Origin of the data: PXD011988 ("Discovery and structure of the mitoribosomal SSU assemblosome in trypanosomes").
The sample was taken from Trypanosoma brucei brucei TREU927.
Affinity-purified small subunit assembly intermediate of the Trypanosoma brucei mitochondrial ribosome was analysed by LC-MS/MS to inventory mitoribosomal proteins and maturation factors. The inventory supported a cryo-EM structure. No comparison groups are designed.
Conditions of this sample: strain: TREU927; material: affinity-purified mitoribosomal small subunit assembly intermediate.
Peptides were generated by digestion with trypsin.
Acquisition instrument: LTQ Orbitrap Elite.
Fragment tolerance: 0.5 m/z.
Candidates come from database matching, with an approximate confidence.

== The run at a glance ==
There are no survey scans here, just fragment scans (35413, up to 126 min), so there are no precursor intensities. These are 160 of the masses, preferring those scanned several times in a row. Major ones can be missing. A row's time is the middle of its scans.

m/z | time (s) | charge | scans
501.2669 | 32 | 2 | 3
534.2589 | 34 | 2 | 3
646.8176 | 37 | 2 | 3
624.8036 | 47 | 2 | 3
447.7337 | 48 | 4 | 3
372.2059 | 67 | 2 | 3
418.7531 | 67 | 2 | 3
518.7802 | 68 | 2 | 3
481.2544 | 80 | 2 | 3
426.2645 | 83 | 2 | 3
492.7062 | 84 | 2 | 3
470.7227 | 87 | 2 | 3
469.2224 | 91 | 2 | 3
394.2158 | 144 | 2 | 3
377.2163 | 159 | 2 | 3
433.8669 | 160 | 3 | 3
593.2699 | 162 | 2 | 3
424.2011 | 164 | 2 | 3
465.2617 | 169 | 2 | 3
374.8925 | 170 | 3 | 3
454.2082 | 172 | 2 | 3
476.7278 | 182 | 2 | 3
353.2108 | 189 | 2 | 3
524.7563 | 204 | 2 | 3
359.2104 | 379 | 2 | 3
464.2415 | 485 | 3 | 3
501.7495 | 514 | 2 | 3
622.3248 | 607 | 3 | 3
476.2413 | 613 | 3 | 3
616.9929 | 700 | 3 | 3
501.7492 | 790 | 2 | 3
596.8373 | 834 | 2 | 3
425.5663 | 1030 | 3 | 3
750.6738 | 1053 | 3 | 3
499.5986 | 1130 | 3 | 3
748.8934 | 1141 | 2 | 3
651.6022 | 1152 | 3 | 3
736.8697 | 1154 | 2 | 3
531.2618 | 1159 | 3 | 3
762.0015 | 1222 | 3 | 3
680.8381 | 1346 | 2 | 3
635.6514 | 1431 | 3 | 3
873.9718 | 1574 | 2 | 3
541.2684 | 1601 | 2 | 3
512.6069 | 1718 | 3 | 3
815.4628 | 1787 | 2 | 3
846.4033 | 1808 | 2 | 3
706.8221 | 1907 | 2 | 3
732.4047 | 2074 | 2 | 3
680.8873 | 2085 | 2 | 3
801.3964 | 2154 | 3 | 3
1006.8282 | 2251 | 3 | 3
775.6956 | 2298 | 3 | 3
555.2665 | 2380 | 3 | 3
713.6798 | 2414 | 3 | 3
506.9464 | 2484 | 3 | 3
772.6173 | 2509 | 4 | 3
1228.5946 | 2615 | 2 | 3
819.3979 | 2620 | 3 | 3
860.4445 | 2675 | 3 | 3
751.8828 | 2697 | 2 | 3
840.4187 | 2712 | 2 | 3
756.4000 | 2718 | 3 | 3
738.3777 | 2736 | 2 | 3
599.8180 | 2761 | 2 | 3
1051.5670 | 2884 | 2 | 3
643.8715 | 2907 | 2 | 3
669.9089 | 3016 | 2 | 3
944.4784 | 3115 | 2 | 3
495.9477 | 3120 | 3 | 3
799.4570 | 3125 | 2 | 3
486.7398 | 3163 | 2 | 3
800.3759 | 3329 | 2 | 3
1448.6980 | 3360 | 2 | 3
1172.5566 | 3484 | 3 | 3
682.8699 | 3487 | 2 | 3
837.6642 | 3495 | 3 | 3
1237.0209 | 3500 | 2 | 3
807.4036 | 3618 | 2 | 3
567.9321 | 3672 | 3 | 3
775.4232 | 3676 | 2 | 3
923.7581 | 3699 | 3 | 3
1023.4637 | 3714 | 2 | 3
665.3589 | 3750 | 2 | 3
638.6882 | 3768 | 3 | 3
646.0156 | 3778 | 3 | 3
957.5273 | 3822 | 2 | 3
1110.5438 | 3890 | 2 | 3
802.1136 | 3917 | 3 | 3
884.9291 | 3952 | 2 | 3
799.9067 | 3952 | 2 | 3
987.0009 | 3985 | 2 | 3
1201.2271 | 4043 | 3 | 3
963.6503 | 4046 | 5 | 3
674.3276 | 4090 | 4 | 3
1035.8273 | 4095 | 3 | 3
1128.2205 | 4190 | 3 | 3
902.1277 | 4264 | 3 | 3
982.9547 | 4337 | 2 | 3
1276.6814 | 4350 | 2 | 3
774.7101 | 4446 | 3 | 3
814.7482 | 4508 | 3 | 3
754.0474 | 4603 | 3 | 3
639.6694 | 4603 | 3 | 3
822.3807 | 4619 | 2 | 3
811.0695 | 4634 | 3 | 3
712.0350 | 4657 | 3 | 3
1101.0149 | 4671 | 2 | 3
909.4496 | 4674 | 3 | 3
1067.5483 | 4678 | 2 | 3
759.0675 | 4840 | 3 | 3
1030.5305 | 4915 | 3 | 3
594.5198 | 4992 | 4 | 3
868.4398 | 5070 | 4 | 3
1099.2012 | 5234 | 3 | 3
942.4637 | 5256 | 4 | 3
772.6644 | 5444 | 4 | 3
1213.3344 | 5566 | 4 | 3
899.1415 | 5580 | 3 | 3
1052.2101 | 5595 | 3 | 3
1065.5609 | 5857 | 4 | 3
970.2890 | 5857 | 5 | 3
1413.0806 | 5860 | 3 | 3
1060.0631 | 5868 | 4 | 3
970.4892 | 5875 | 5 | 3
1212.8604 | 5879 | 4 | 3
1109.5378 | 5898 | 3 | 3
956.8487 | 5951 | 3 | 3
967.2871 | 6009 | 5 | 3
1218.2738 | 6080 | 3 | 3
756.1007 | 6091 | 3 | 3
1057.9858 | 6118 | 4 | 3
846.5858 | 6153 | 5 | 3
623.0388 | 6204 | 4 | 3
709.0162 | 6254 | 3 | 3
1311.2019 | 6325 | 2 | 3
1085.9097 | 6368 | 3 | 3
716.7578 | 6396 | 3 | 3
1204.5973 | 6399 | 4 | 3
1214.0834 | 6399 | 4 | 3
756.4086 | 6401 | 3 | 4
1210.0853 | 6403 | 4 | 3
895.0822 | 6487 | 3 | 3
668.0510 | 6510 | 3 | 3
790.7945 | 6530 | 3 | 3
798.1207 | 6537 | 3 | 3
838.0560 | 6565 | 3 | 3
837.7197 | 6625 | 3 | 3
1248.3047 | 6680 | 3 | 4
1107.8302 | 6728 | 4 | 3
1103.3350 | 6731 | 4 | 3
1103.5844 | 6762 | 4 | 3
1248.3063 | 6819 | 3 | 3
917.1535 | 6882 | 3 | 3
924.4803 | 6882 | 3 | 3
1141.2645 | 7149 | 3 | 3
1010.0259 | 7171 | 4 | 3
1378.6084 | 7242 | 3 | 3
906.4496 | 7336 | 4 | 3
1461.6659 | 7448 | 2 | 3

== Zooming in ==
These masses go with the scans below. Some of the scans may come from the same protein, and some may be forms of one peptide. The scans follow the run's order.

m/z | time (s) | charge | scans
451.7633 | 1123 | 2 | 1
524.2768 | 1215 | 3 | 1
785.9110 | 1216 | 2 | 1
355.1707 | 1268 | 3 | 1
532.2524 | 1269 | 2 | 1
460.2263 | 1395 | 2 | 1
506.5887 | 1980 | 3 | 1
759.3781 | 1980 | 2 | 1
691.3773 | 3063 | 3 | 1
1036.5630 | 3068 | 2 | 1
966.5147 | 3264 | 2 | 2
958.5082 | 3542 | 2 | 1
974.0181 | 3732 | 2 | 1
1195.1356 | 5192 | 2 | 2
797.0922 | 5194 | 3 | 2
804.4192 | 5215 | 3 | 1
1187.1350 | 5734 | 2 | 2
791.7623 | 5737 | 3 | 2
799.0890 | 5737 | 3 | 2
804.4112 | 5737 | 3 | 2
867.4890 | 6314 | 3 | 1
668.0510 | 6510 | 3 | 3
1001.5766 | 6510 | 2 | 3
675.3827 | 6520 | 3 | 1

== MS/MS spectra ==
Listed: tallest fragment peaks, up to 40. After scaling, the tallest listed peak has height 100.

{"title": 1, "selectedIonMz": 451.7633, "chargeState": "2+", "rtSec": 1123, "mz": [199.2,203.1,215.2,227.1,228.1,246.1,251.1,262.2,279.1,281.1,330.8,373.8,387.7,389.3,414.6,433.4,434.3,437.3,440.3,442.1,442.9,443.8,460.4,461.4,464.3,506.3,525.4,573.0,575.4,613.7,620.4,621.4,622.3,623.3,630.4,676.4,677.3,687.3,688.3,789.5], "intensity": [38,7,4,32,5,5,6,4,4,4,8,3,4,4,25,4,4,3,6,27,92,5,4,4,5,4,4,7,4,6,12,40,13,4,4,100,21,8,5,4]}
Fragment annotation: a2 at 199.2; b2 at 227.1; y3 at 389.3; precursor-H2O 2+ at 442.9; y4 at 460.4; y5 at 575.4; y6 at 676.4; y6 iso1 at 677.3; y7 at 789.5
Proposed peptide: IITDALEK - 98%
Protein: Uncharacterized protein (Tb11.47.0024, Q387C7)

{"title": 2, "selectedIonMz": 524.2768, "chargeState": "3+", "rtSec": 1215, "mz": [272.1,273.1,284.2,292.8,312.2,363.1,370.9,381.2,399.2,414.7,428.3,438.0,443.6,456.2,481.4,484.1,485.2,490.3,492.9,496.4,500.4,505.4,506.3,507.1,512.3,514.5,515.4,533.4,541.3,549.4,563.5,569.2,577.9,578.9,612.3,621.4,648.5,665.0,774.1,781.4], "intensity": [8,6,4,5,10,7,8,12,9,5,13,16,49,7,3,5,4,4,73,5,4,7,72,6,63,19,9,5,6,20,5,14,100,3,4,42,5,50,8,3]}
Fragment annotation: b3-H2O at 312.2; y7 2+ at 370.9; b4-H2O at 399.2; y4 or y8 2+ at 428.3; y13 3+ at 443.6; b5-H2O at 456.2; y9 2+ at 492.9; y10 2+ at 549.4; y11 2+ at 577.9; y12 2+ at 621.4; y13 2+ at 665.0
Proposed peptide: ELSSGLEDGVRPGVR - 99%
Protein: Uncharacterized protein (Tb11.47.0024, Q387C7)

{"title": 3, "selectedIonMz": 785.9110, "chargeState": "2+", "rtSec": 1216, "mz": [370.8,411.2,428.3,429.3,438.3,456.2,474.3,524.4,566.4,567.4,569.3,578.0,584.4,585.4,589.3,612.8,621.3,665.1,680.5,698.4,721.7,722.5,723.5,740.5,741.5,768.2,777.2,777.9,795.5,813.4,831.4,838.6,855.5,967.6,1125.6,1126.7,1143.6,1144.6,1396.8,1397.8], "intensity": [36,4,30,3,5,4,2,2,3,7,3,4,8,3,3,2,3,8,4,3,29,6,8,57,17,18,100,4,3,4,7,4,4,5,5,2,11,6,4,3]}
Same neutral mass as scan 2, at another charge and at about the same time. The peaks in common include that scan's y7 2+, y11 2+ and y13 2+.
Fragment annotation: y7 2+ at 370.8; y4-NH3 at 411.2; y4 at 428.3; y4 iso1 at 429.3; b5-H2O at 456.2; b5 at 474.3; y5-H2O at 566.4; y5-NH3 at 567.4; b6-H2O at 569.3; y11 2+ at 578.0; y5 at 584.4; y5 iso1 at 585.4; y13 2+ at 665.1; b7-H2O at 698.4; y14 2+ at 721.7; y7-NH3 at 723.5; y7 at 740.5; y7 iso1 at 741.5; precursor-H2O 2+ at 777.2; b8-H2O at 813.4; b8 at 831.4; y8 at 855.5; y9-NH3 at 967.6; b11-H2O at 1125.6; b11 at 1143.6; b11 iso1 at 1144.6; b14 at 1396.8; b14 iso1 at 1397.8
Proposed peptide: ELSSGLEDGVRPGVR - 99%
Protein: Uncharacterized protein (Tb11.47.0024, Q387C7)

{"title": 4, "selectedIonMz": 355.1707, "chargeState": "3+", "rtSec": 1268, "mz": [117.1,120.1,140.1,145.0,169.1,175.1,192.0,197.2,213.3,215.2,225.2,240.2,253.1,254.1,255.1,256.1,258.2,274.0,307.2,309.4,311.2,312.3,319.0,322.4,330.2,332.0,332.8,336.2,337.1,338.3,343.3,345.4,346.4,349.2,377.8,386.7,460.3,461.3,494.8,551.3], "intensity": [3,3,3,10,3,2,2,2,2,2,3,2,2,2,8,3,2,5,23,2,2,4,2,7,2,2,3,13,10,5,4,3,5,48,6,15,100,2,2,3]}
Fragment annotation: a2 at 117.1; Imm-F at 120.1; b2 at 145.0; y1 at 175.1; b5 2+ at 255.1; y7 3+ at 307.2; y2 at 312.3; y5 2+ at 322.4; y8 3+ at 336.2; precursor-H2O 3+ at 349.2; y6 2+ at 386.7; y7 2+ at 460.3
Proposed peptide: GSFESMLHR - 99%
Protein: Uncharacterized protein (Tb11.47.0024, Q387C7)

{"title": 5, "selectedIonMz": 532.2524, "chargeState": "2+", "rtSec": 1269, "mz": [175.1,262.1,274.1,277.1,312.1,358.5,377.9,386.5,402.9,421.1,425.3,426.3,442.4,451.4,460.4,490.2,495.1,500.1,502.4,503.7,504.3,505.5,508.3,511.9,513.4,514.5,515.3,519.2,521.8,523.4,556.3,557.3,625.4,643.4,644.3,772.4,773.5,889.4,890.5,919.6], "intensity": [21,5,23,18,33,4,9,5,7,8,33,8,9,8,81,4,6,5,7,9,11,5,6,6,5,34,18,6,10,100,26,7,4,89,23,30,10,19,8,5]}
The same neutral mass as scan 4, at another charge and at about the same time. Shared peaks include scan 4's y1, y2 and y7 2+.
Fragment annotation: y1 at 175.1; b3-H2O at 274.1; y2 at 312.1; y6-H2O 2+ at 377.9; b4 at 421.1; y3 at 425.3; y3 iso1 at 426.3; y7-H2O 2+ at 451.4; y7 2+ at 460.4; b5-H2O at 490.2; y8 2+ at 503.7; b5 at 508.3; precursor-H2O 2+ at 523.4; y4 at 556.3; y4 iso1 at 557.3; y5-H2O at 625.4; y5 at 643.4; y5 iso1 at 644.3; y6 at 772.4; y6 iso1 at 773.5; b8 at 889.4; b8 iso1 at 890.5; y7 at 919.6
Proposed peptide: GSFESMLHR - 99%
Protein: Uncharacterized protein (Tb11.47.0024, Q387C7)

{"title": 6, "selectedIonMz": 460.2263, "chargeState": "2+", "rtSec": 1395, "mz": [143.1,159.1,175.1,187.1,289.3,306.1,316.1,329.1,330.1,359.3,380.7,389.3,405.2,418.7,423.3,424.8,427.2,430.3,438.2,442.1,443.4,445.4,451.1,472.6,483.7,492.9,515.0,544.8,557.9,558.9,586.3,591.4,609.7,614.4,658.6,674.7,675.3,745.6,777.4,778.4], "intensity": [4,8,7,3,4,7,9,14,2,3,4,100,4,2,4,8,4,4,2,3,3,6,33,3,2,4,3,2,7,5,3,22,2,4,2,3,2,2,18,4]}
Fragment annotation: b2 at 143.1; Imm-W at 159.1; y1 at 175.1; y2 at 306.1; b3 at 329.1; y6 2+ at 389.3; y3 at 405.2; y7 2+ at 424.8; precursor-H2O 2+ at 451.1; y5 at 591.4; b6 at 614.4; y6 at 777.4; y6 iso1 at 778.4
Proposed peptide: AAWEGVMR - 99%
Protein: Uncharacterized protein (Tb11.47.0024, Q387C7)

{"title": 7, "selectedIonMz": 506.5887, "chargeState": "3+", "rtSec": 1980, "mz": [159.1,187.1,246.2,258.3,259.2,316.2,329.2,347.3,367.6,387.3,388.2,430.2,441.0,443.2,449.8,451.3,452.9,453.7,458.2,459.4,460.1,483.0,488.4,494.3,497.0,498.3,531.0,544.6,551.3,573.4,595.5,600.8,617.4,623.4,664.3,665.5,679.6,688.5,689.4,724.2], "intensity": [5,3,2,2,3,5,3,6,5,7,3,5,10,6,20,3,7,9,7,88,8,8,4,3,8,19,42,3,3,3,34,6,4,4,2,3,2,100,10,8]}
Fragment annotation: Imm-W at 159.1; b3 at 329.2; y6 2+ at 387.3; b8 2+ at 451.3; y7 2+ at 452.9; y11-NH3 3+ or y11-H2O 3+ at 453.7; b4 at 458.2; y11 3+ at 459.4; y4 at 488.4; y9 2+ at 531.0; b10 2+ at 573.4; y10 2+ at 595.5; y5 at 617.4; y11 2+ at 688.5
Proposed peptide: AAWEGVMREDVVR - 99%
Protein: Uncharacterized protein (Tb11.47.0024, Q387C7)

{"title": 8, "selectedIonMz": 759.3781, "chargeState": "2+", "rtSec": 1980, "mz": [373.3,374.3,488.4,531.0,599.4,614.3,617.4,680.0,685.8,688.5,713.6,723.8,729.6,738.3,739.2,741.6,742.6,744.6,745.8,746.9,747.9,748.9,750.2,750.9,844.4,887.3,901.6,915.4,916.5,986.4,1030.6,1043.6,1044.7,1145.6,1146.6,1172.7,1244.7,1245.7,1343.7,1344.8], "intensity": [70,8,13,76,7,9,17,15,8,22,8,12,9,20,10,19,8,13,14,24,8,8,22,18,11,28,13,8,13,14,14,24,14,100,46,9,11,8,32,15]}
Same neutral mass as scan 7, in a different charge state and at about the same time. Shared peaks include scan 7's y4, y5, y9 2+ and y11 2+.
Fragment annotation: y3 at 373.3; y3 iso1 at 374.3; y4 at 488.4; y9 2+ at 531.0; y5-H2O at 599.4; b6 at 614.3; y5 at 617.4; y11 2+ at 688.5; b8 at 901.6; b9 at 1030.6; y9-NH3 at 1043.6; y9-NH3 iso1 at 1044.7; b10 at 1145.6; b10 iso1 at 1146.6; y10-NH3 at 1172.7; b11 at 1244.7; b11 iso1 at 1245.7; b12 at 1343.7; b12 iso1 at 1344.8
Proposed peptide: AAWEGVMREDVVR - 99%
Protein: Uncharacterized protein (Tb11.47.0024, Q387C7)

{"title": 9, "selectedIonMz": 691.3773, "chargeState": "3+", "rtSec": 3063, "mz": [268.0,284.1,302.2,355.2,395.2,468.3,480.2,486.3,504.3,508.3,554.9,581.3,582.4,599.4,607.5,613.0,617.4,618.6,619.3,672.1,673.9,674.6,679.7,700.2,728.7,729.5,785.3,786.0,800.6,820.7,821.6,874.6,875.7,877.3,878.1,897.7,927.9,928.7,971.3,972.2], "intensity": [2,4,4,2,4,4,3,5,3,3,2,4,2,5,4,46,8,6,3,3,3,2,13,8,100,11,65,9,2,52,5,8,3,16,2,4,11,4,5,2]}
Fragment annotation: b3-H2O at 302.2; b5 at 504.3; y11 2+ at 607.5; b6 at 617.4; y13 2+ at 700.2; y14 2+ at 728.7; y15 2+ at 785.3; y7 at 800.6; y16 2+ at 820.7; y17 2+ at 877.3; y18 2+ at 927.9
Proposed peptide: MSTLALGGQEGNLALEALKR - 99%
Protein: Uncharacterized protein (Tb11.47.0024, Q387C7)

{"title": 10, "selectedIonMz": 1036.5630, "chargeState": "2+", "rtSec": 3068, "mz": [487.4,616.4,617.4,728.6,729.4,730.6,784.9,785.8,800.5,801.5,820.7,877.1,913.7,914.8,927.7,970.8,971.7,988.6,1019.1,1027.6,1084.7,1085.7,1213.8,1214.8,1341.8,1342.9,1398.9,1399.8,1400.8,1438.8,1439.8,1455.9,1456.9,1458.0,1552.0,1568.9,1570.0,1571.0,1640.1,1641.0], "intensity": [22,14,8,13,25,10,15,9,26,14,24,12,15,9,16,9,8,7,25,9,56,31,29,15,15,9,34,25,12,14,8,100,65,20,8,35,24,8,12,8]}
Same neutral mass as scan 9, at another charge and at about the same time. Shared peaks include scan 9's b6, y7, y14 2+, y15 2+, y16 2+, y17 2+ and y18 2+.
Fragment annotation: y4 at 487.4; y5 at 616.4; b6 at 617.4; y14 2+ at 728.6; y6 at 729.4; y6 iso1 at 730.6; y15 2+ at 784.9; y7 at 800.5; y7 iso1 at 801.5; y16 2+ at 820.7; y17 2+ at 877.1; y8 at 913.7; y8 iso1 at 914.8; y18 2+ at 927.7; b10 at 988.6; y10 at 1084.7; y10 iso1 at 1085.7; y11 at 1213.8; y11 iso1 at 1214.8; y12 at 1341.8; y12 iso1 at 1342.9; y13 at 1398.9; y13 iso1 at 1399.8; b15-H2O or y14-NH3 at 1438.8; y14 at 1455.9; y15-NH3 at 1552.0; y15 at 1568.9; y15 iso1 at 1570.0; y16 at 1640.1; y16 iso1 at 1641.0
Proposed peptide: MSTLALGGQEGNLALEALKR - 99%
Protein: Uncharacterized protein (Tb11.47.0024, Q387C7)

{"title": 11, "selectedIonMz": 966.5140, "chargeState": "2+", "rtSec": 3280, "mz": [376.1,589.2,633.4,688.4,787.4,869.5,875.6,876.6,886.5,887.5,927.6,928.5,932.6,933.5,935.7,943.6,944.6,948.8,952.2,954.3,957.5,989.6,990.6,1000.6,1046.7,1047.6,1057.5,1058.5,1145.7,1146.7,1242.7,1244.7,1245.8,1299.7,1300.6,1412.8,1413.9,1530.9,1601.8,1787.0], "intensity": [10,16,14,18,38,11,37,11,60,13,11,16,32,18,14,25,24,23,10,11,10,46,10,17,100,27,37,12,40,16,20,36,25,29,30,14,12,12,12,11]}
Fragment annotation: b6 at 633.4; b9 at 875.6; b9 iso1 at 876.6; y9 at 928.5; precursor-H2O 2+ at 957.5; y10 at 1057.5; y10 iso1 at 1058.5; y12 at 1242.7; y13 at 1299.7; y13 iso1 at 1300.6; y14 at 1412.8; y14 iso1 at 1413.9; b16 at 1601.8
Proposed peptide: M(+15.99)STLALGGQEGNLALEALK - 90%
Protein: Uncharacterized protein (Tb11.47.0024, Q387C7)

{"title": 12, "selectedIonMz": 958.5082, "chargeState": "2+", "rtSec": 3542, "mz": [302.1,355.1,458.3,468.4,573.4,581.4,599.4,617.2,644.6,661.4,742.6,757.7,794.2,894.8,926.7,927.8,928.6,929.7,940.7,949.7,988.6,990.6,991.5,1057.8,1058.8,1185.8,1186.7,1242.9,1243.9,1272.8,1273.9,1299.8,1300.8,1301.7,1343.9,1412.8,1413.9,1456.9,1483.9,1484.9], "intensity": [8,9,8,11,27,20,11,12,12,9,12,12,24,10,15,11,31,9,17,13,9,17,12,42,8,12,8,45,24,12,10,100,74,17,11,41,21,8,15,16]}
Relative to scan 11, the neutral mass is about 16.01 Da lighter. Shared peaks include scan 11's y9, y10, y12, y13 and y14.
Fragment annotation: b3-H2O at 302.1; y5 at 573.4; b6-H2O at 599.4; y6 at 644.6; y15 2+ at 742.6; y7 at 757.7; y9 at 928.6; y9 iso1 at 929.7; precursor-H2O 2+ at 949.7; b10 at 988.6; y10 at 1057.8; y10 iso1 at 1058.8; y11 at 1185.8; y11 iso1 at 1186.7; y12 at 1242.9; y12 iso1 at 1243.9; b13 at 1272.8; b13 iso1 at 1273.9; y13 at 1299.8; y13 iso1 at 1300.8; b14 at 1343.9; y14 at 1412.8; y14 iso1 at 1413.9; b15 at 1456.9; y15 at 1483.9; y15 iso1 at 1484.9
Proposed peptide: MSTLALGGQEGNLALEALK - 99%
Protein: Uncharacterized protein (Tb11.47.0024, Q387C7)

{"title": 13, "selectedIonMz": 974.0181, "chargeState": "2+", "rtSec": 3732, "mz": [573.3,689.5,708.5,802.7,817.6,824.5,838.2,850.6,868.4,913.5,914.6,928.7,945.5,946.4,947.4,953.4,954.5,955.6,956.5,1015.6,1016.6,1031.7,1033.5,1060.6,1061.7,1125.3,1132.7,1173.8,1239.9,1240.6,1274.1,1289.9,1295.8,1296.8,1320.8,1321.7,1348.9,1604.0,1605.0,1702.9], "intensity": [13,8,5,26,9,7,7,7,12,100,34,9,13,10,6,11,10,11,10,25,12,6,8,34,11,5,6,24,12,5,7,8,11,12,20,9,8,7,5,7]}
Fragment annotation: y7 at 689.5; y8 at 817.6; y15 2+ at 824.5; y16 2+ at 868.4; y9-NH3 at 913.5; y9-NH3 iso1 at 914.6; y10 at 1031.7; y11 at 1132.7; b11-H2O at 1240.6; y13 at 1348.9
Proposed peptide: LVSLWSETTLQAEAAVTK - 90%
Protein: Uncharacterized protein (Tb11.47.0024, Q387C7)

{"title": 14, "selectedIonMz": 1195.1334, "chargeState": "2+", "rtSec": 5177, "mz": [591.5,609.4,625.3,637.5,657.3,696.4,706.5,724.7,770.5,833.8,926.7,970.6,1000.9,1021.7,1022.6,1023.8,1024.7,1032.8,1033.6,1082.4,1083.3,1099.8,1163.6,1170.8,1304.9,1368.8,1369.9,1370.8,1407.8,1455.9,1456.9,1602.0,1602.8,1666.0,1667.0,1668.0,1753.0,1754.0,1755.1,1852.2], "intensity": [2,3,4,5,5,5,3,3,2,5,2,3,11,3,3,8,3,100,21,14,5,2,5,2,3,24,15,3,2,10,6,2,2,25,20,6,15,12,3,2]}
Fragment annotation: a6 at 609.4; b6 at 637.5; y5 at 657.3; a7 at 696.4; b7-H2O at 706.5; b7 at 724.7; y6 at 770.5; y15 2+ at 833.8; y17 2+ at 926.7; y8 at 970.6; b10 at 1021.7; y19 2+ at 1032.8; y20 2+ at 1082.4; y9 at 1099.8; y10 at 1170.8; y12 at 1368.8; y12 iso1 at 1369.9; y13 at 1455.9; y13 iso1 at 1456.9; b16-H2O at 1602.0; y15 at 1666.0; y15 iso1 at 1667.0; y16 at 1753.0; y16 iso1 at 1754.0; y17 at 1852.2
Proposed peptide: LLVPDVSPLSPTAESLLSM(+15.99)FEK - 99%
Protein: Uncharacterized protein (Tb11.47.0024, Q387C7)

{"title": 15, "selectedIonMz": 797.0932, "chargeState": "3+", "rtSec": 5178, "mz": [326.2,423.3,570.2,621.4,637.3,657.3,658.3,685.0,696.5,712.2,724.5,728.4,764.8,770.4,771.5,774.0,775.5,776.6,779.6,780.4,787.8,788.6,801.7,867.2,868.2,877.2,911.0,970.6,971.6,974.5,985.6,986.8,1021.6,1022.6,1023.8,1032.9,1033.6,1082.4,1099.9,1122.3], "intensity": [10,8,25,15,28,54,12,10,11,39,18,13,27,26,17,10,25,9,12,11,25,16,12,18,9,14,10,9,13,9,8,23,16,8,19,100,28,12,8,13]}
Same neutral mass as scan 14, at another charge and at about the same time. Recurring here: scan 14's b7, b10, y5, y6 and y19 2+.
Fragment annotation: b3 at 326.2; b4 or y3 at 423.3; y4 at 570.2; y5 at 657.3; y5 iso1 at 658.3; y12 2+ at 685.0; a7 at 696.5; b7 at 724.5; y13 2+ at 728.4; y6 at 770.4; b16-H2O 2+ at 801.7; b17 2+ at 867.2; y16 2+ at 877.2; b18 2+ at 911.0; b10 at 1021.6; b10 iso1 at 1022.6; y19 2+ at 1032.9; b21 2+ at 1122.3
Proposed peptide: LLVPDVSPLSPTAESLLSM(+15.99)FEK - 99%
Protein: Uncharacterized protein (Tb11.47.0024, Q387C7)

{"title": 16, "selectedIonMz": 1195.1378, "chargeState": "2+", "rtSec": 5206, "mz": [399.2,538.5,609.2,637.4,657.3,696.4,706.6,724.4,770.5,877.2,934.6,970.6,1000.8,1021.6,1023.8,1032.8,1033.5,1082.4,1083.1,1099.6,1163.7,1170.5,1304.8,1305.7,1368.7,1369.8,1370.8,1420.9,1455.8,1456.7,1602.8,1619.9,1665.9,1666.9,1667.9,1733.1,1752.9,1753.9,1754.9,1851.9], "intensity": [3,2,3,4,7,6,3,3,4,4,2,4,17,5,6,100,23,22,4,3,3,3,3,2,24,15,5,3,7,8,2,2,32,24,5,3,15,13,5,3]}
Same neutral mass as scan 15, in a different charge state and at about the same time. The peaks in common include that scan's b7, b10, y5, y6, y16 2+ and y19 2+.
Fragment annotation: b5 at 538.5; b6 at 637.4; y5 at 657.3; a7 at 696.4; b7-H2O at 706.6; b7 at 724.4; y6 at 770.5; y16 2+ at 877.2; b9 at 934.6; y8 at 970.6; b10 at 1021.6; y19 2+ at 1032.8; y20 2+ at 1082.4; y9 at 1099.6; y10 at 1170.5; y12 at 1368.7; y12 iso1 at 1369.8; y13 at 1455.8; y13 iso1 at 1456.7; b16 at 1619.9; y15 at 1665.9; y15 iso1 at 1666.9; b17 at 1733.1; y16 at 1752.9; y16 iso1 at 1753.9; y17 at 1851.9
Proposed peptide: LLVPDVSPLSPTAESLLSM(+15.99)FEK - 90%
Protein: Uncharacterized protein (Tb11.47.0024, Q387C7)

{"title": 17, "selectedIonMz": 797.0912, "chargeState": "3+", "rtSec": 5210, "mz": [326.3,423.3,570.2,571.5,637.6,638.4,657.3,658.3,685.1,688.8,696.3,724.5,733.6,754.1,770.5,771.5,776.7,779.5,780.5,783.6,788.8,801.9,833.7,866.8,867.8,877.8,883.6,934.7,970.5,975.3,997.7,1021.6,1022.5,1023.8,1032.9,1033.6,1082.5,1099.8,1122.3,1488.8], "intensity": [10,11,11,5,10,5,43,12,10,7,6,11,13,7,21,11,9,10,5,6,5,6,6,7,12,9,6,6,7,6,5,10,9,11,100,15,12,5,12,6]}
Same neutral mass as scan 14, at another charge. The peaks in common include scan 14's b7, b10, y5, y6, y8, y9, y15 2+ and y19 2+.
Fragment annotation: b3 at 326.3; y3 at 423.3; y4 at 570.2; y5 at 657.3; y5 iso1 at 658.3; y12 2+ at 685.1; b7 at 724.5; b15 2+ at 754.1; y6 at 770.5; y6 iso1 at 771.5; y15 2+ at 833.7; y7 at 883.6; b9 at 934.7; y8 at 970.5; b10 at 1021.6; y19 2+ at 1032.9; y20 2+ or y9-NH3 at 1082.5; y9 at 1099.8; b21 2+ at 1122.3; b15-H2O at 1488.8
Proposed peptide: LLVPDVSPLSPTAESLLSM(+15.99)FEK - 99%
Protein: Uncharacterized protein (Tb11.47.0024, Q387C7)

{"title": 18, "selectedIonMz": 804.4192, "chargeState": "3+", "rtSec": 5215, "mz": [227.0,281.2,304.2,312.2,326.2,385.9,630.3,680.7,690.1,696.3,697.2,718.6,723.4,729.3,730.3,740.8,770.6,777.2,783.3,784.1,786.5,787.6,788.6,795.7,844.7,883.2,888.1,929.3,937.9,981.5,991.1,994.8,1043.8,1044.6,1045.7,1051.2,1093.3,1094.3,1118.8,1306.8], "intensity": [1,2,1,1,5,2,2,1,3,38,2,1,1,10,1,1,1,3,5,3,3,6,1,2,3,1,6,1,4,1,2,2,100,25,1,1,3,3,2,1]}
Against scan 16, the neutral mass is about 21.97 Da heavier. Shifted by that mass, divided by the ion's charge: scan 16's y16 2+ to 888.1, y19 2+ to 1043.8, y20 2+ to 1093.3.
Fragment annotation: b3 at 326.2; y6 2+ at 385.9; y12 2+ at 696.3; y15 2+ at 844.7; y16 2+ at 888.1; y17 2+ at 937.9; y19 2+ at 1043.8; y20 2+ at 1093.3
Proposed peptide: LLVPDVSPLSPTAESLLSM(+15.99)FEK and a sodium ion in place of a proton (+21.982 Da), position not fixed by the fragments - 90%
Protein: Uncharacterized protein (Tb11.47.0024, Q387C7)

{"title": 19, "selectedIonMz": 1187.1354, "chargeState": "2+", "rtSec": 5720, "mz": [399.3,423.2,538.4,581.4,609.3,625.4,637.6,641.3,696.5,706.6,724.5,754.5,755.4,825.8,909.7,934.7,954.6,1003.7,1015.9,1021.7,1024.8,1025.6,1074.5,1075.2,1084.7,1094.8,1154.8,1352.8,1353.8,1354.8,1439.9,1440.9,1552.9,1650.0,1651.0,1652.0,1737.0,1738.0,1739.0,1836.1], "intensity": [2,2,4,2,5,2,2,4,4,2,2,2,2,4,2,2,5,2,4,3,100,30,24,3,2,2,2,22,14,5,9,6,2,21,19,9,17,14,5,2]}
Compared with scan 17, the neutral mass is about 16.00 Da lighter. The peaks in common include scan 17's b7, b9 and b10. Shifted by that mass, divided by the ion's charge: scan 17's y5 to 641.3, y6 to 754.5, y8 to 954.6, y15 2+ to 825.8, y19 2+ to 1024.8.
Fragment annotation: b5 at 538.4; b6 at 637.6; y5 at 641.3; a7 at 696.5; b7-H2O at 706.6; b7 at 724.5; y6 at 754.5; y15 2+ at 825.8; b9 at 934.7; y8 at 954.6; b10-H2O at 1003.7; b10 at 1021.7; y19 2+ at 1024.8; y20 2+ at 1074.5; y10 at 1154.8; y12 at 1352.8; y12 iso1 at 1353.8; y13 at 1439.9; y13 iso1 at 1440.9; y14 at 1552.9; y15 at 1650.0; y15 iso1 at 1651.0; y16 at 1737.0; y16 iso1 at 1738.0; y17 at 1836.1
Proposed peptide: LLVPDVSPLSPTAESLLSMFEK - 99%
Protein: Uncharacterized protein (Tb11.47.0024, Q387C7)

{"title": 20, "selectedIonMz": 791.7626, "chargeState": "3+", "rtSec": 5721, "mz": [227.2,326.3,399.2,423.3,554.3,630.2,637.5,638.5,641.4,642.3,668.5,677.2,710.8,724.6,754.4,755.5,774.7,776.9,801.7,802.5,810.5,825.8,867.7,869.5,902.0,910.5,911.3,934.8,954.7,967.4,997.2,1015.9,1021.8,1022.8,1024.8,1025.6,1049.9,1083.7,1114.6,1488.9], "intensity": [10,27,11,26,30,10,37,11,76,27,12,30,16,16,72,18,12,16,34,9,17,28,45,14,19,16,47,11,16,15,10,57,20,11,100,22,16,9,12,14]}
Same neutral mass as scan 19, in a different charge state and at about the same time. The peaks in common include that scan's b7, b9, b10, y5, y6, y8, y15 2+ and y19 2+.
Fragment annotation: b2 at 227.2; b3 at 326.3; y3 or b4 at 423.3; y4 at 554.3; b6 at 637.5; b6 iso1 at 638.5; y5 at 641.4; y5 iso1 at 642.3; y12 2+ at 677.2; b14 2+ at 710.8; b7 at 724.6; y6 at 754.4; y6 iso1 at 755.5; y14 2+ at 776.9; b16-H2O 2+ at 801.7; b16 2+ at 810.5; y15 2+ at 825.8; y7 at 867.7; b18 2+ at 910.5; b9 at 934.8; y8 at 954.7; b19-H2O 2+ or y18-H2O 2+ at 967.4; y19-H2O 2+ at 1015.9; b10 at 1021.8; b10 iso1 at 1022.8; y19 2+ at 1024.8; b20 2+ at 1049.9; y9 at 1083.7; b21 2+ at 1114.6; b15-H2O at 1488.9
Proposed peptide: LLVPDVSPLSPTAESLLSMFEK - 90%
Protein: Uncharacterized protein (Tb11.47.0024, Q387C7)

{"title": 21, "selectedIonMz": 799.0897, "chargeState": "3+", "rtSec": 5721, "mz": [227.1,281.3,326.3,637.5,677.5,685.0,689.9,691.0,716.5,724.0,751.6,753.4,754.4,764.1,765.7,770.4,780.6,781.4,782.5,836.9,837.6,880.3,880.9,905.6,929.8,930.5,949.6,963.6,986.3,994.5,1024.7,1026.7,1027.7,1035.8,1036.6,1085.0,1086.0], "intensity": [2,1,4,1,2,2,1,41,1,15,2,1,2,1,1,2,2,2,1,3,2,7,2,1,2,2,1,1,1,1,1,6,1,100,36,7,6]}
Fragment annotation: b2 at 227.1; b3 at 326.3; y20 3+ or b7 at 724.0; y15 2+ at 836.9; y16 2+ at 880.3; y17 2+ at 929.8; y19-H2O 2+ at 1026.7; y19 2+ at 1035.8; y20 2+ at 1085.0
Proposed peptide: LLVPDVSPLSPTAESLLSMFEK with a sodium ion in place of a proton (+21.982 Da) (unlocalised) - 40%
Protein: Uncharacterized protein (Tb11.47.0024, Q387C7), if the peptide is right

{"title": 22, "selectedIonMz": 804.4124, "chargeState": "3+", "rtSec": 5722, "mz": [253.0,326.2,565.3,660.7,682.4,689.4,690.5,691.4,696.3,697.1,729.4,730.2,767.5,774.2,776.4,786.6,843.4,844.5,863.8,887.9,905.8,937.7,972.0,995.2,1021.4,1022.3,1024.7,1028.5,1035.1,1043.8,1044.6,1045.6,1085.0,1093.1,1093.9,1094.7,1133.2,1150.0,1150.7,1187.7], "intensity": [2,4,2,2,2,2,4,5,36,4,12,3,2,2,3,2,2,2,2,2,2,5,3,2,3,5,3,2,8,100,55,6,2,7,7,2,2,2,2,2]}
Fragment annotation: b3 at 326.2; y12 2+ at 696.3; b14 2+ at 729.4; y15 2+ at 844.5; y16 2+ at 887.9; y17 2+ at 937.7; b10 at 1021.4; y19 2+ at 1043.8; y20 2+ at 1093.1
Proposed peptide: LLVPDVSPLSPTAESLLSMFEK, carrying a potassium ion in place of a proton (+37.956 Da) at an undetermined site - 40%
Protein: Uncharacterized protein (Tb11.47.0024, Q387C7), if the peptide is right

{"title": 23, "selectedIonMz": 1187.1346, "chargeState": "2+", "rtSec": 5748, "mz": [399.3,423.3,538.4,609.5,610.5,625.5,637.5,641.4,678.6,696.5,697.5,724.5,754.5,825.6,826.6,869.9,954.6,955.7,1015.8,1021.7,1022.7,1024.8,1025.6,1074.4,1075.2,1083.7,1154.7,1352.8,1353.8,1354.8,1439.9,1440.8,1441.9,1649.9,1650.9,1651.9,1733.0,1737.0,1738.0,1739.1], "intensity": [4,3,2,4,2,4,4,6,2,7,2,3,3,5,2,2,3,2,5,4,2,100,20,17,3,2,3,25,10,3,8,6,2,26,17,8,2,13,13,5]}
The same precursor as scan 19 and at about the same time. Recurring here: that scan's y10, y12, y13, y15, y15 2+, y16, y19 2+ and y20 2+.
Fragment annotation: b5 at 538.4; a6 at 609.5; b6 at 637.5; y5 at 641.4; a7 at 696.5; b7 at 724.5; y6 at 754.5; y15 2+ at 825.6; y8 at 954.6; y8 iso1 at 955.7; b10 at 1021.7; b10 iso1 at 1022.7; y19 2+ at 1024.8; y20 2+ at 1074.4; y9 at 1083.7; y10 at 1154.7; y12 at 1352.8; y12 iso1 at 1353.8; y13 at 1439.9; y13 iso1 at 1440.8; y15 at 1649.9; y15 iso1 at 1650.9; b17 at 1733.0; y16 at 1737.0; y16 iso1 at 1738.0
Proposed peptide: LLVPDVSPLSPTAESLLSMFEK - 99%
Protein: Uncharacterized protein (Tb11.47.0024, Q387C7)

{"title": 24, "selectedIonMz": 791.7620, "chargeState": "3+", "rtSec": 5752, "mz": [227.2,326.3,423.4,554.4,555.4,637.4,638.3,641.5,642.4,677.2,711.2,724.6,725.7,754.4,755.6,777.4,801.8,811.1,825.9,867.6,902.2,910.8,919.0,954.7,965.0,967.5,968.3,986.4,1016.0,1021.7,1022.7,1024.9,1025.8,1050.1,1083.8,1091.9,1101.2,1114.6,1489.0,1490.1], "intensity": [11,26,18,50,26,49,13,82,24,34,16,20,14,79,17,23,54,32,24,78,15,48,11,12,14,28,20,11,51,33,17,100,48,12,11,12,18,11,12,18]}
The same precursor as scan 20. Shared peaks include that scan's y5, y6, y7, y8, y9, y12 2+, y15 2+ and y19 2+.
Fragment annotation: b2 at 227.2; b3 at 326.3; y3 or b4 at 423.4; y4 at 554.4; b6 at 637.4; b6 iso1 at 638.3; y5 at 641.5; y5 iso1 at 642.4; y12 2+ at 677.2; b7 at 724.6; y6 at 754.4; y6 iso1 at 755.6; y14 2+ at 777.4; b16-H2O 2+ at 801.8; y15 2+ at 825.9; y7 at 867.6; b18 2+ at 910.8; y8 at 954.7; b10 at 1021.7; b10 iso1 at 1022.7; y19 2+ at 1024.9; y9 at 1083.8; b21 2+ at 1114.6
Proposed peptide: LLVPDVSPLSPTAESLLSMFEK - 99%
Protein: Uncharacterized protein (Tb11.47.0024, Q387C7)

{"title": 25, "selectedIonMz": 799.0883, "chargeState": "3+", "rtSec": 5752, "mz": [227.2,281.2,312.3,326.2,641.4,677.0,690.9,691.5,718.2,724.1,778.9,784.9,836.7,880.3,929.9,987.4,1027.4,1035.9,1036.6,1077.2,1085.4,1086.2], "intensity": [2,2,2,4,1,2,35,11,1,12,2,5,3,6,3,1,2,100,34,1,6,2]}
Fragment annotation: b2 at 227.2; b3 at 326.2; y15 2+ at 836.7; y16 2+ at 880.3; y17 2+ at 929.9; y19 2+ at 1035.9; y20 2+ at 1085.4
Proposed peptide: LLVPDVSPLSPTAESLLSMFEK plus a sodium ion in place of a proton (+21.982 Da), site not determined - 40%
Protein: Uncharacterized protein (Tb11.47.0024, Q387C7), if the peptide is right

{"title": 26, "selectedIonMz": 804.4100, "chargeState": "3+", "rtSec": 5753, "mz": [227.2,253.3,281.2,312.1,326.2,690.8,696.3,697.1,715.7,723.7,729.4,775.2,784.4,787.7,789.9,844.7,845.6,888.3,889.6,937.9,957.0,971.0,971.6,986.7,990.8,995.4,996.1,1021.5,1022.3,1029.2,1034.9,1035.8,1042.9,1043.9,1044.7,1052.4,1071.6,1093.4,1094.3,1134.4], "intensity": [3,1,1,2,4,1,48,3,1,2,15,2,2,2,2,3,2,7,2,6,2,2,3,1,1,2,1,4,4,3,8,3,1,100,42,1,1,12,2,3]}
Fragment annotation: b2 at 227.2; b3 at 326.2; b14 2+ at 729.4; y15 2+ at 844.7; y16 2+ at 888.3; y17 2+ at 937.9; b10 at 1021.5; y19 2+ at 1043.9; y20 2+ at 1093.4
Proposed peptide: LLVPDVSPLSPTAESLLSMFEK, carrying a potassium ion in place of a proton (+37.956 Da) at an undetermined site - 40%
Protein: Uncharacterized protein (Tb11.47.0024, Q387C7), if the peptide is right

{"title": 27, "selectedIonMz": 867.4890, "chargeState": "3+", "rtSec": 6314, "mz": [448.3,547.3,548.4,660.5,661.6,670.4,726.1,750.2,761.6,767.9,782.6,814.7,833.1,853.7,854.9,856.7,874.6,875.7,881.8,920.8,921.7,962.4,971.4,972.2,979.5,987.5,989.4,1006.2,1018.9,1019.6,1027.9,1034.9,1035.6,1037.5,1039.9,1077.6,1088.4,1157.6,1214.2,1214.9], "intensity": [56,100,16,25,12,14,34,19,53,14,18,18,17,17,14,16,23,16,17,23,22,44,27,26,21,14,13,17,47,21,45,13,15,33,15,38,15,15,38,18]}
Fragment annotation: y3 at 448.3; y4 at 547.3; y4 iso1 at 548.4; y5 at 660.5; y5 iso1 at 661.6; b14 2+ at 726.1; y6 at 761.6; b15 2+ at 782.6; y7 at 874.6; y7 iso1 at 875.7; b17 2+ at 920.8; b18-H2O 2+ at 962.4; b18 2+ at 971.4; b19-H2O 2+ at 1018.9; y8-H2O at 1019.6; b19 2+ at 1027.9; y8 at 1037.5; b20 2+ at 1077.6
Proposed peptide: EDVVRLPDVTGVVALYLTLVC(+57.02)IR - 90%
Protein: Uncharacterized protein (Tb11.47.0024, Q387C7)

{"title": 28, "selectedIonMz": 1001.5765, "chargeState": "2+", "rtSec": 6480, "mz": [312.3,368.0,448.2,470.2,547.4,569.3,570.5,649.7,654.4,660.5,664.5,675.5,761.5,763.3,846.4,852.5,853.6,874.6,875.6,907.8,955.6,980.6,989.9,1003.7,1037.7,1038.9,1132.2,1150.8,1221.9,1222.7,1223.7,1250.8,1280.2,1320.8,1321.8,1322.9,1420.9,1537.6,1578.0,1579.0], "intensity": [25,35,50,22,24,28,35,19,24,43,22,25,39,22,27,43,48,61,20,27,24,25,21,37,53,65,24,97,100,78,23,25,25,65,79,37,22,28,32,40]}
Relative to scan 27, this peptide measures about 598.31 Da lighter. The peaks in common include that scan's y3, y4, y5, y6, y7 and y8.
Fragment annotation: y3 at 448.2; y4 at 547.4; a7 at 654.4; y5 at 660.5; b7-H2O at 664.5; y6 at 761.5; b8-H2O at 763.3; b9 at 852.5; y7 at 874.6; y7 iso1 at 875.6; y8 at 1037.7; y9 at 1150.8; y10 at 1221.9; y10 iso1 at 1222.7; y11 at 1320.8; y14 at 1578.0
Proposed peptide: LPDVTGVVALYLTLVC(+57.02)IR - 99%
Protein: Uncharacterized protein (Tb11.47.0024, Q387C7)

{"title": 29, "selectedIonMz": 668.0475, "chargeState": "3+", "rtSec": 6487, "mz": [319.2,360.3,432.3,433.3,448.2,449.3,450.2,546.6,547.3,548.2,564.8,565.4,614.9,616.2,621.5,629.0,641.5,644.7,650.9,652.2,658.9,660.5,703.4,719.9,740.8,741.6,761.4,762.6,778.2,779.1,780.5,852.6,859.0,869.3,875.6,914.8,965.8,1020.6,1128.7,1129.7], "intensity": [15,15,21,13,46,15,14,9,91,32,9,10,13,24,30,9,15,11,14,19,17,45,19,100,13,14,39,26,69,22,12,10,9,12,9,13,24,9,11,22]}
The same neutral mass as scan 28, at another charge and at about the same time. Recurring here: scan 28's b9, y3, y4, y5 and y6.
Fragment annotation: y3 at 448.2; y3 iso1 at 449.3; y4 at 547.3; y4 iso1 at 548.2; b11 2+ at 564.8; b12 2+ at 621.5; y5 at 660.5; y6 at 761.4; b15 2+ at 778.2; y14-H2O 2+ at 780.5; b9 at 852.6; b17 2+ at 914.8; y8-NH3 at 1020.6; b11 at 1128.7
Proposed peptide: LPDVTGVVALYLTLVC(+57.02)IR - 90%
Protein: Uncharacterized protein (Tb11.47.0024, Q387C7)

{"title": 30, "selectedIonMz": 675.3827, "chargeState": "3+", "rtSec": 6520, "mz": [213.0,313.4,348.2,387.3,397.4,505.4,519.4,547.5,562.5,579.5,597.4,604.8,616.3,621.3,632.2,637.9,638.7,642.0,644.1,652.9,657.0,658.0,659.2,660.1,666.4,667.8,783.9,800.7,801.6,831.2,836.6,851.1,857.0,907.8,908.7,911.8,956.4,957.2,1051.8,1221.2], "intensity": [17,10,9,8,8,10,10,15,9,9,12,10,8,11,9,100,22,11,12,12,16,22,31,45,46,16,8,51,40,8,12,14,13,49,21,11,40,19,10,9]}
Fragment annotation: none
Proposed peptide: unknown

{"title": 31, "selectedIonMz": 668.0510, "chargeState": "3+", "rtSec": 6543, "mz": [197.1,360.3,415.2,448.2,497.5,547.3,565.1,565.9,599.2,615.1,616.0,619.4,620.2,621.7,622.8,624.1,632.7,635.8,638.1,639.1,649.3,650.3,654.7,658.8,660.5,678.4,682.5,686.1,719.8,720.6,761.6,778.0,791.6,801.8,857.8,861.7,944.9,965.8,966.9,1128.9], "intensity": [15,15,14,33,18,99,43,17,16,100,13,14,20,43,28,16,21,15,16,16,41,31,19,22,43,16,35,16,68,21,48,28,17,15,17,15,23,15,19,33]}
Same neutral mass as scan 28, at another charge. Shared peaks include that scan's y3, y4, y5 and y6.
Fragment annotation: y3 at 448.2; y4 at 547.3; b11 2+ at 565.1; b12 2+ at 621.7; y5 at 660.5; b7 at 682.5; b14-H2O 2+ at 719.8; y6 at 761.6; b15 2+ at 778.0
Proposed peptide: LPDVTGVVALYLTLVC(+57.02)IR - 90%
Protein: Uncharacterized protein (Tb11.47.0024, Q387C7)

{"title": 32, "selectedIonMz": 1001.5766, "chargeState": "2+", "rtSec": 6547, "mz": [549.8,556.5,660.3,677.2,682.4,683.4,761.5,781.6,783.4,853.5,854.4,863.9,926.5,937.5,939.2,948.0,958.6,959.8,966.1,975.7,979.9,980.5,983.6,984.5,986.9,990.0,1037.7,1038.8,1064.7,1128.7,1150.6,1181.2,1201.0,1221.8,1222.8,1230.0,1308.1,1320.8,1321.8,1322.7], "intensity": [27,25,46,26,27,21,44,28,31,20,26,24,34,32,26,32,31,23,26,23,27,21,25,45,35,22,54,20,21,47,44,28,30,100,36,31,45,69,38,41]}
Same precursor as scan 28. The peaks in common include that scan's y5, y6, y8, y9, y10 and y11.
Fragment annotation: y5 at 660.3; b7 at 682.4; y6 at 761.5; b8 at 781.6; y8 at 1037.7; y8 iso1 at 1038.8; b11 at 1128.7; y9 at 1150.6; y10 at 1221.8; y10 iso1 at 1222.8; y11 at 1320.8; y11 iso1 at 1321.8
Proposed peptide: LPDVTGVVALYLTLVC(+57.02)IR - 90%
Protein: Uncharacterized protein (Tb11.47.0024, Q387C7)

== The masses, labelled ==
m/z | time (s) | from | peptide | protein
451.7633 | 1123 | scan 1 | IITDALEK | Uncharacterized protein (Q387C7)
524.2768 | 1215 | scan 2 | ELSSGLEDGVRPGVR | Uncharacterized protein (Q387C7)
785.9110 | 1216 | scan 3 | ELSSGLEDGVRPGVR | Uncharacterized protein (Q387C7)
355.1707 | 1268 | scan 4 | GSFESMLHR | Uncharacterized protein (Q387C7)
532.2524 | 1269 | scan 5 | GSFESMLHR | Uncharacterized protein (Q387C7)
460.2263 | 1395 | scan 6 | AAWEGVMR | Uncharacterized protein (Q387C7)
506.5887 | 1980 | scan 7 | AAWEGVMREDVVR | Uncharacterized protein (Q387C7)
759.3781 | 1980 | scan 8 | AAWEGVMREDVVR | Uncharacterized protein (Q387C7)
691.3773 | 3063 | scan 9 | MSTLALGGQEGNLALEALKR | Uncharacterized protein (Q387C7)
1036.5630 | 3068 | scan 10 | MSTLALGGQEGNLALEALKR | Uncharacterized protein (Q387C7)
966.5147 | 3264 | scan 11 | M(+15.99)STLALGGQEGNLALEALK | Uncharacterized protein (Q387C7)
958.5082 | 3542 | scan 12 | MSTLALGGQEGNLALEALK | Uncharacterized protein (Q387C7)
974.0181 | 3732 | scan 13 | LVSLWSETTLQAEAAVTK | Uncharacterized protein (Q387C7)
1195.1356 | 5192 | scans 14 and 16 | LLVPDVSPLSPTAESLLSM(+15.99)FEK | Uncharacterized protein (Q387C7)
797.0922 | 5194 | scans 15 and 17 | LLVPDVSPLSPTAESLLSM(+15.99)FEK | Uncharacterized protein (Q387C7)
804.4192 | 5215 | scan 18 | LLVPDVSPLSPTAESLLSM(+15.99)FEK + a sodium ion in place of a proton (+21.982 Da) (site open) | Uncharacterized protein (Q387C7)
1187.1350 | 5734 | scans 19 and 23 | LLVPDVSPLSPTAESLLSMFEK | Uncharacterized protein (Q387C7)
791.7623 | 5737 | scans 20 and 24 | LLVPDVSPLSPTAESLLSMFEK | Uncharacterized protein (Q387C7)
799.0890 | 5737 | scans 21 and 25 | LLVPDVSPLSPTAESLLSMFEK, carrying a sodium ion in place of a proton (+21.982 Da) at an undetermined site (only a guess) | Uncharacterized protein (Q387C7), if the peptide is right
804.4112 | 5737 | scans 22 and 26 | LLVPDVSPLSPTAESLLSMFEK with a potassium ion in place of a proton (+37.956 Da) (unlocalised) (only a guess) | Uncharacterized protein (Q387C7), if the peptide is right
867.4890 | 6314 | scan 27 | EDVVRLPDVTGVVALYLTLVC(+57.02)IR | Uncharacterized protein (Q387C7)
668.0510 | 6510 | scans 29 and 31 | LPDVTGVVALYLTLVC(+57.02)IR | Uncharacterized protein (Q387C7)
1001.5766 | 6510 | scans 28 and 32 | LPDVTGVVALYLTLVC(+57.02)IR | Uncharacterized protein (Q387C7)
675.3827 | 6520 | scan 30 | unassigned | -

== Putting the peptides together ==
- Scans 1, 2, 3, 4, 5, 6, 7, 8, 9, 10, 11, 12, 13, 14, 15, 16, 17, 18, 19, 20, 23, 24, 27, 28, 29, 31 and 32: 11 peptides of Uncharacterized protein (Tb11.47.0024, Q387C7). These scans cover residues 148-169, 185-202, 208-244, 301-331 and 343-357 of its 874 residues. Scans 21, 22, 25 and 26 may belong here too.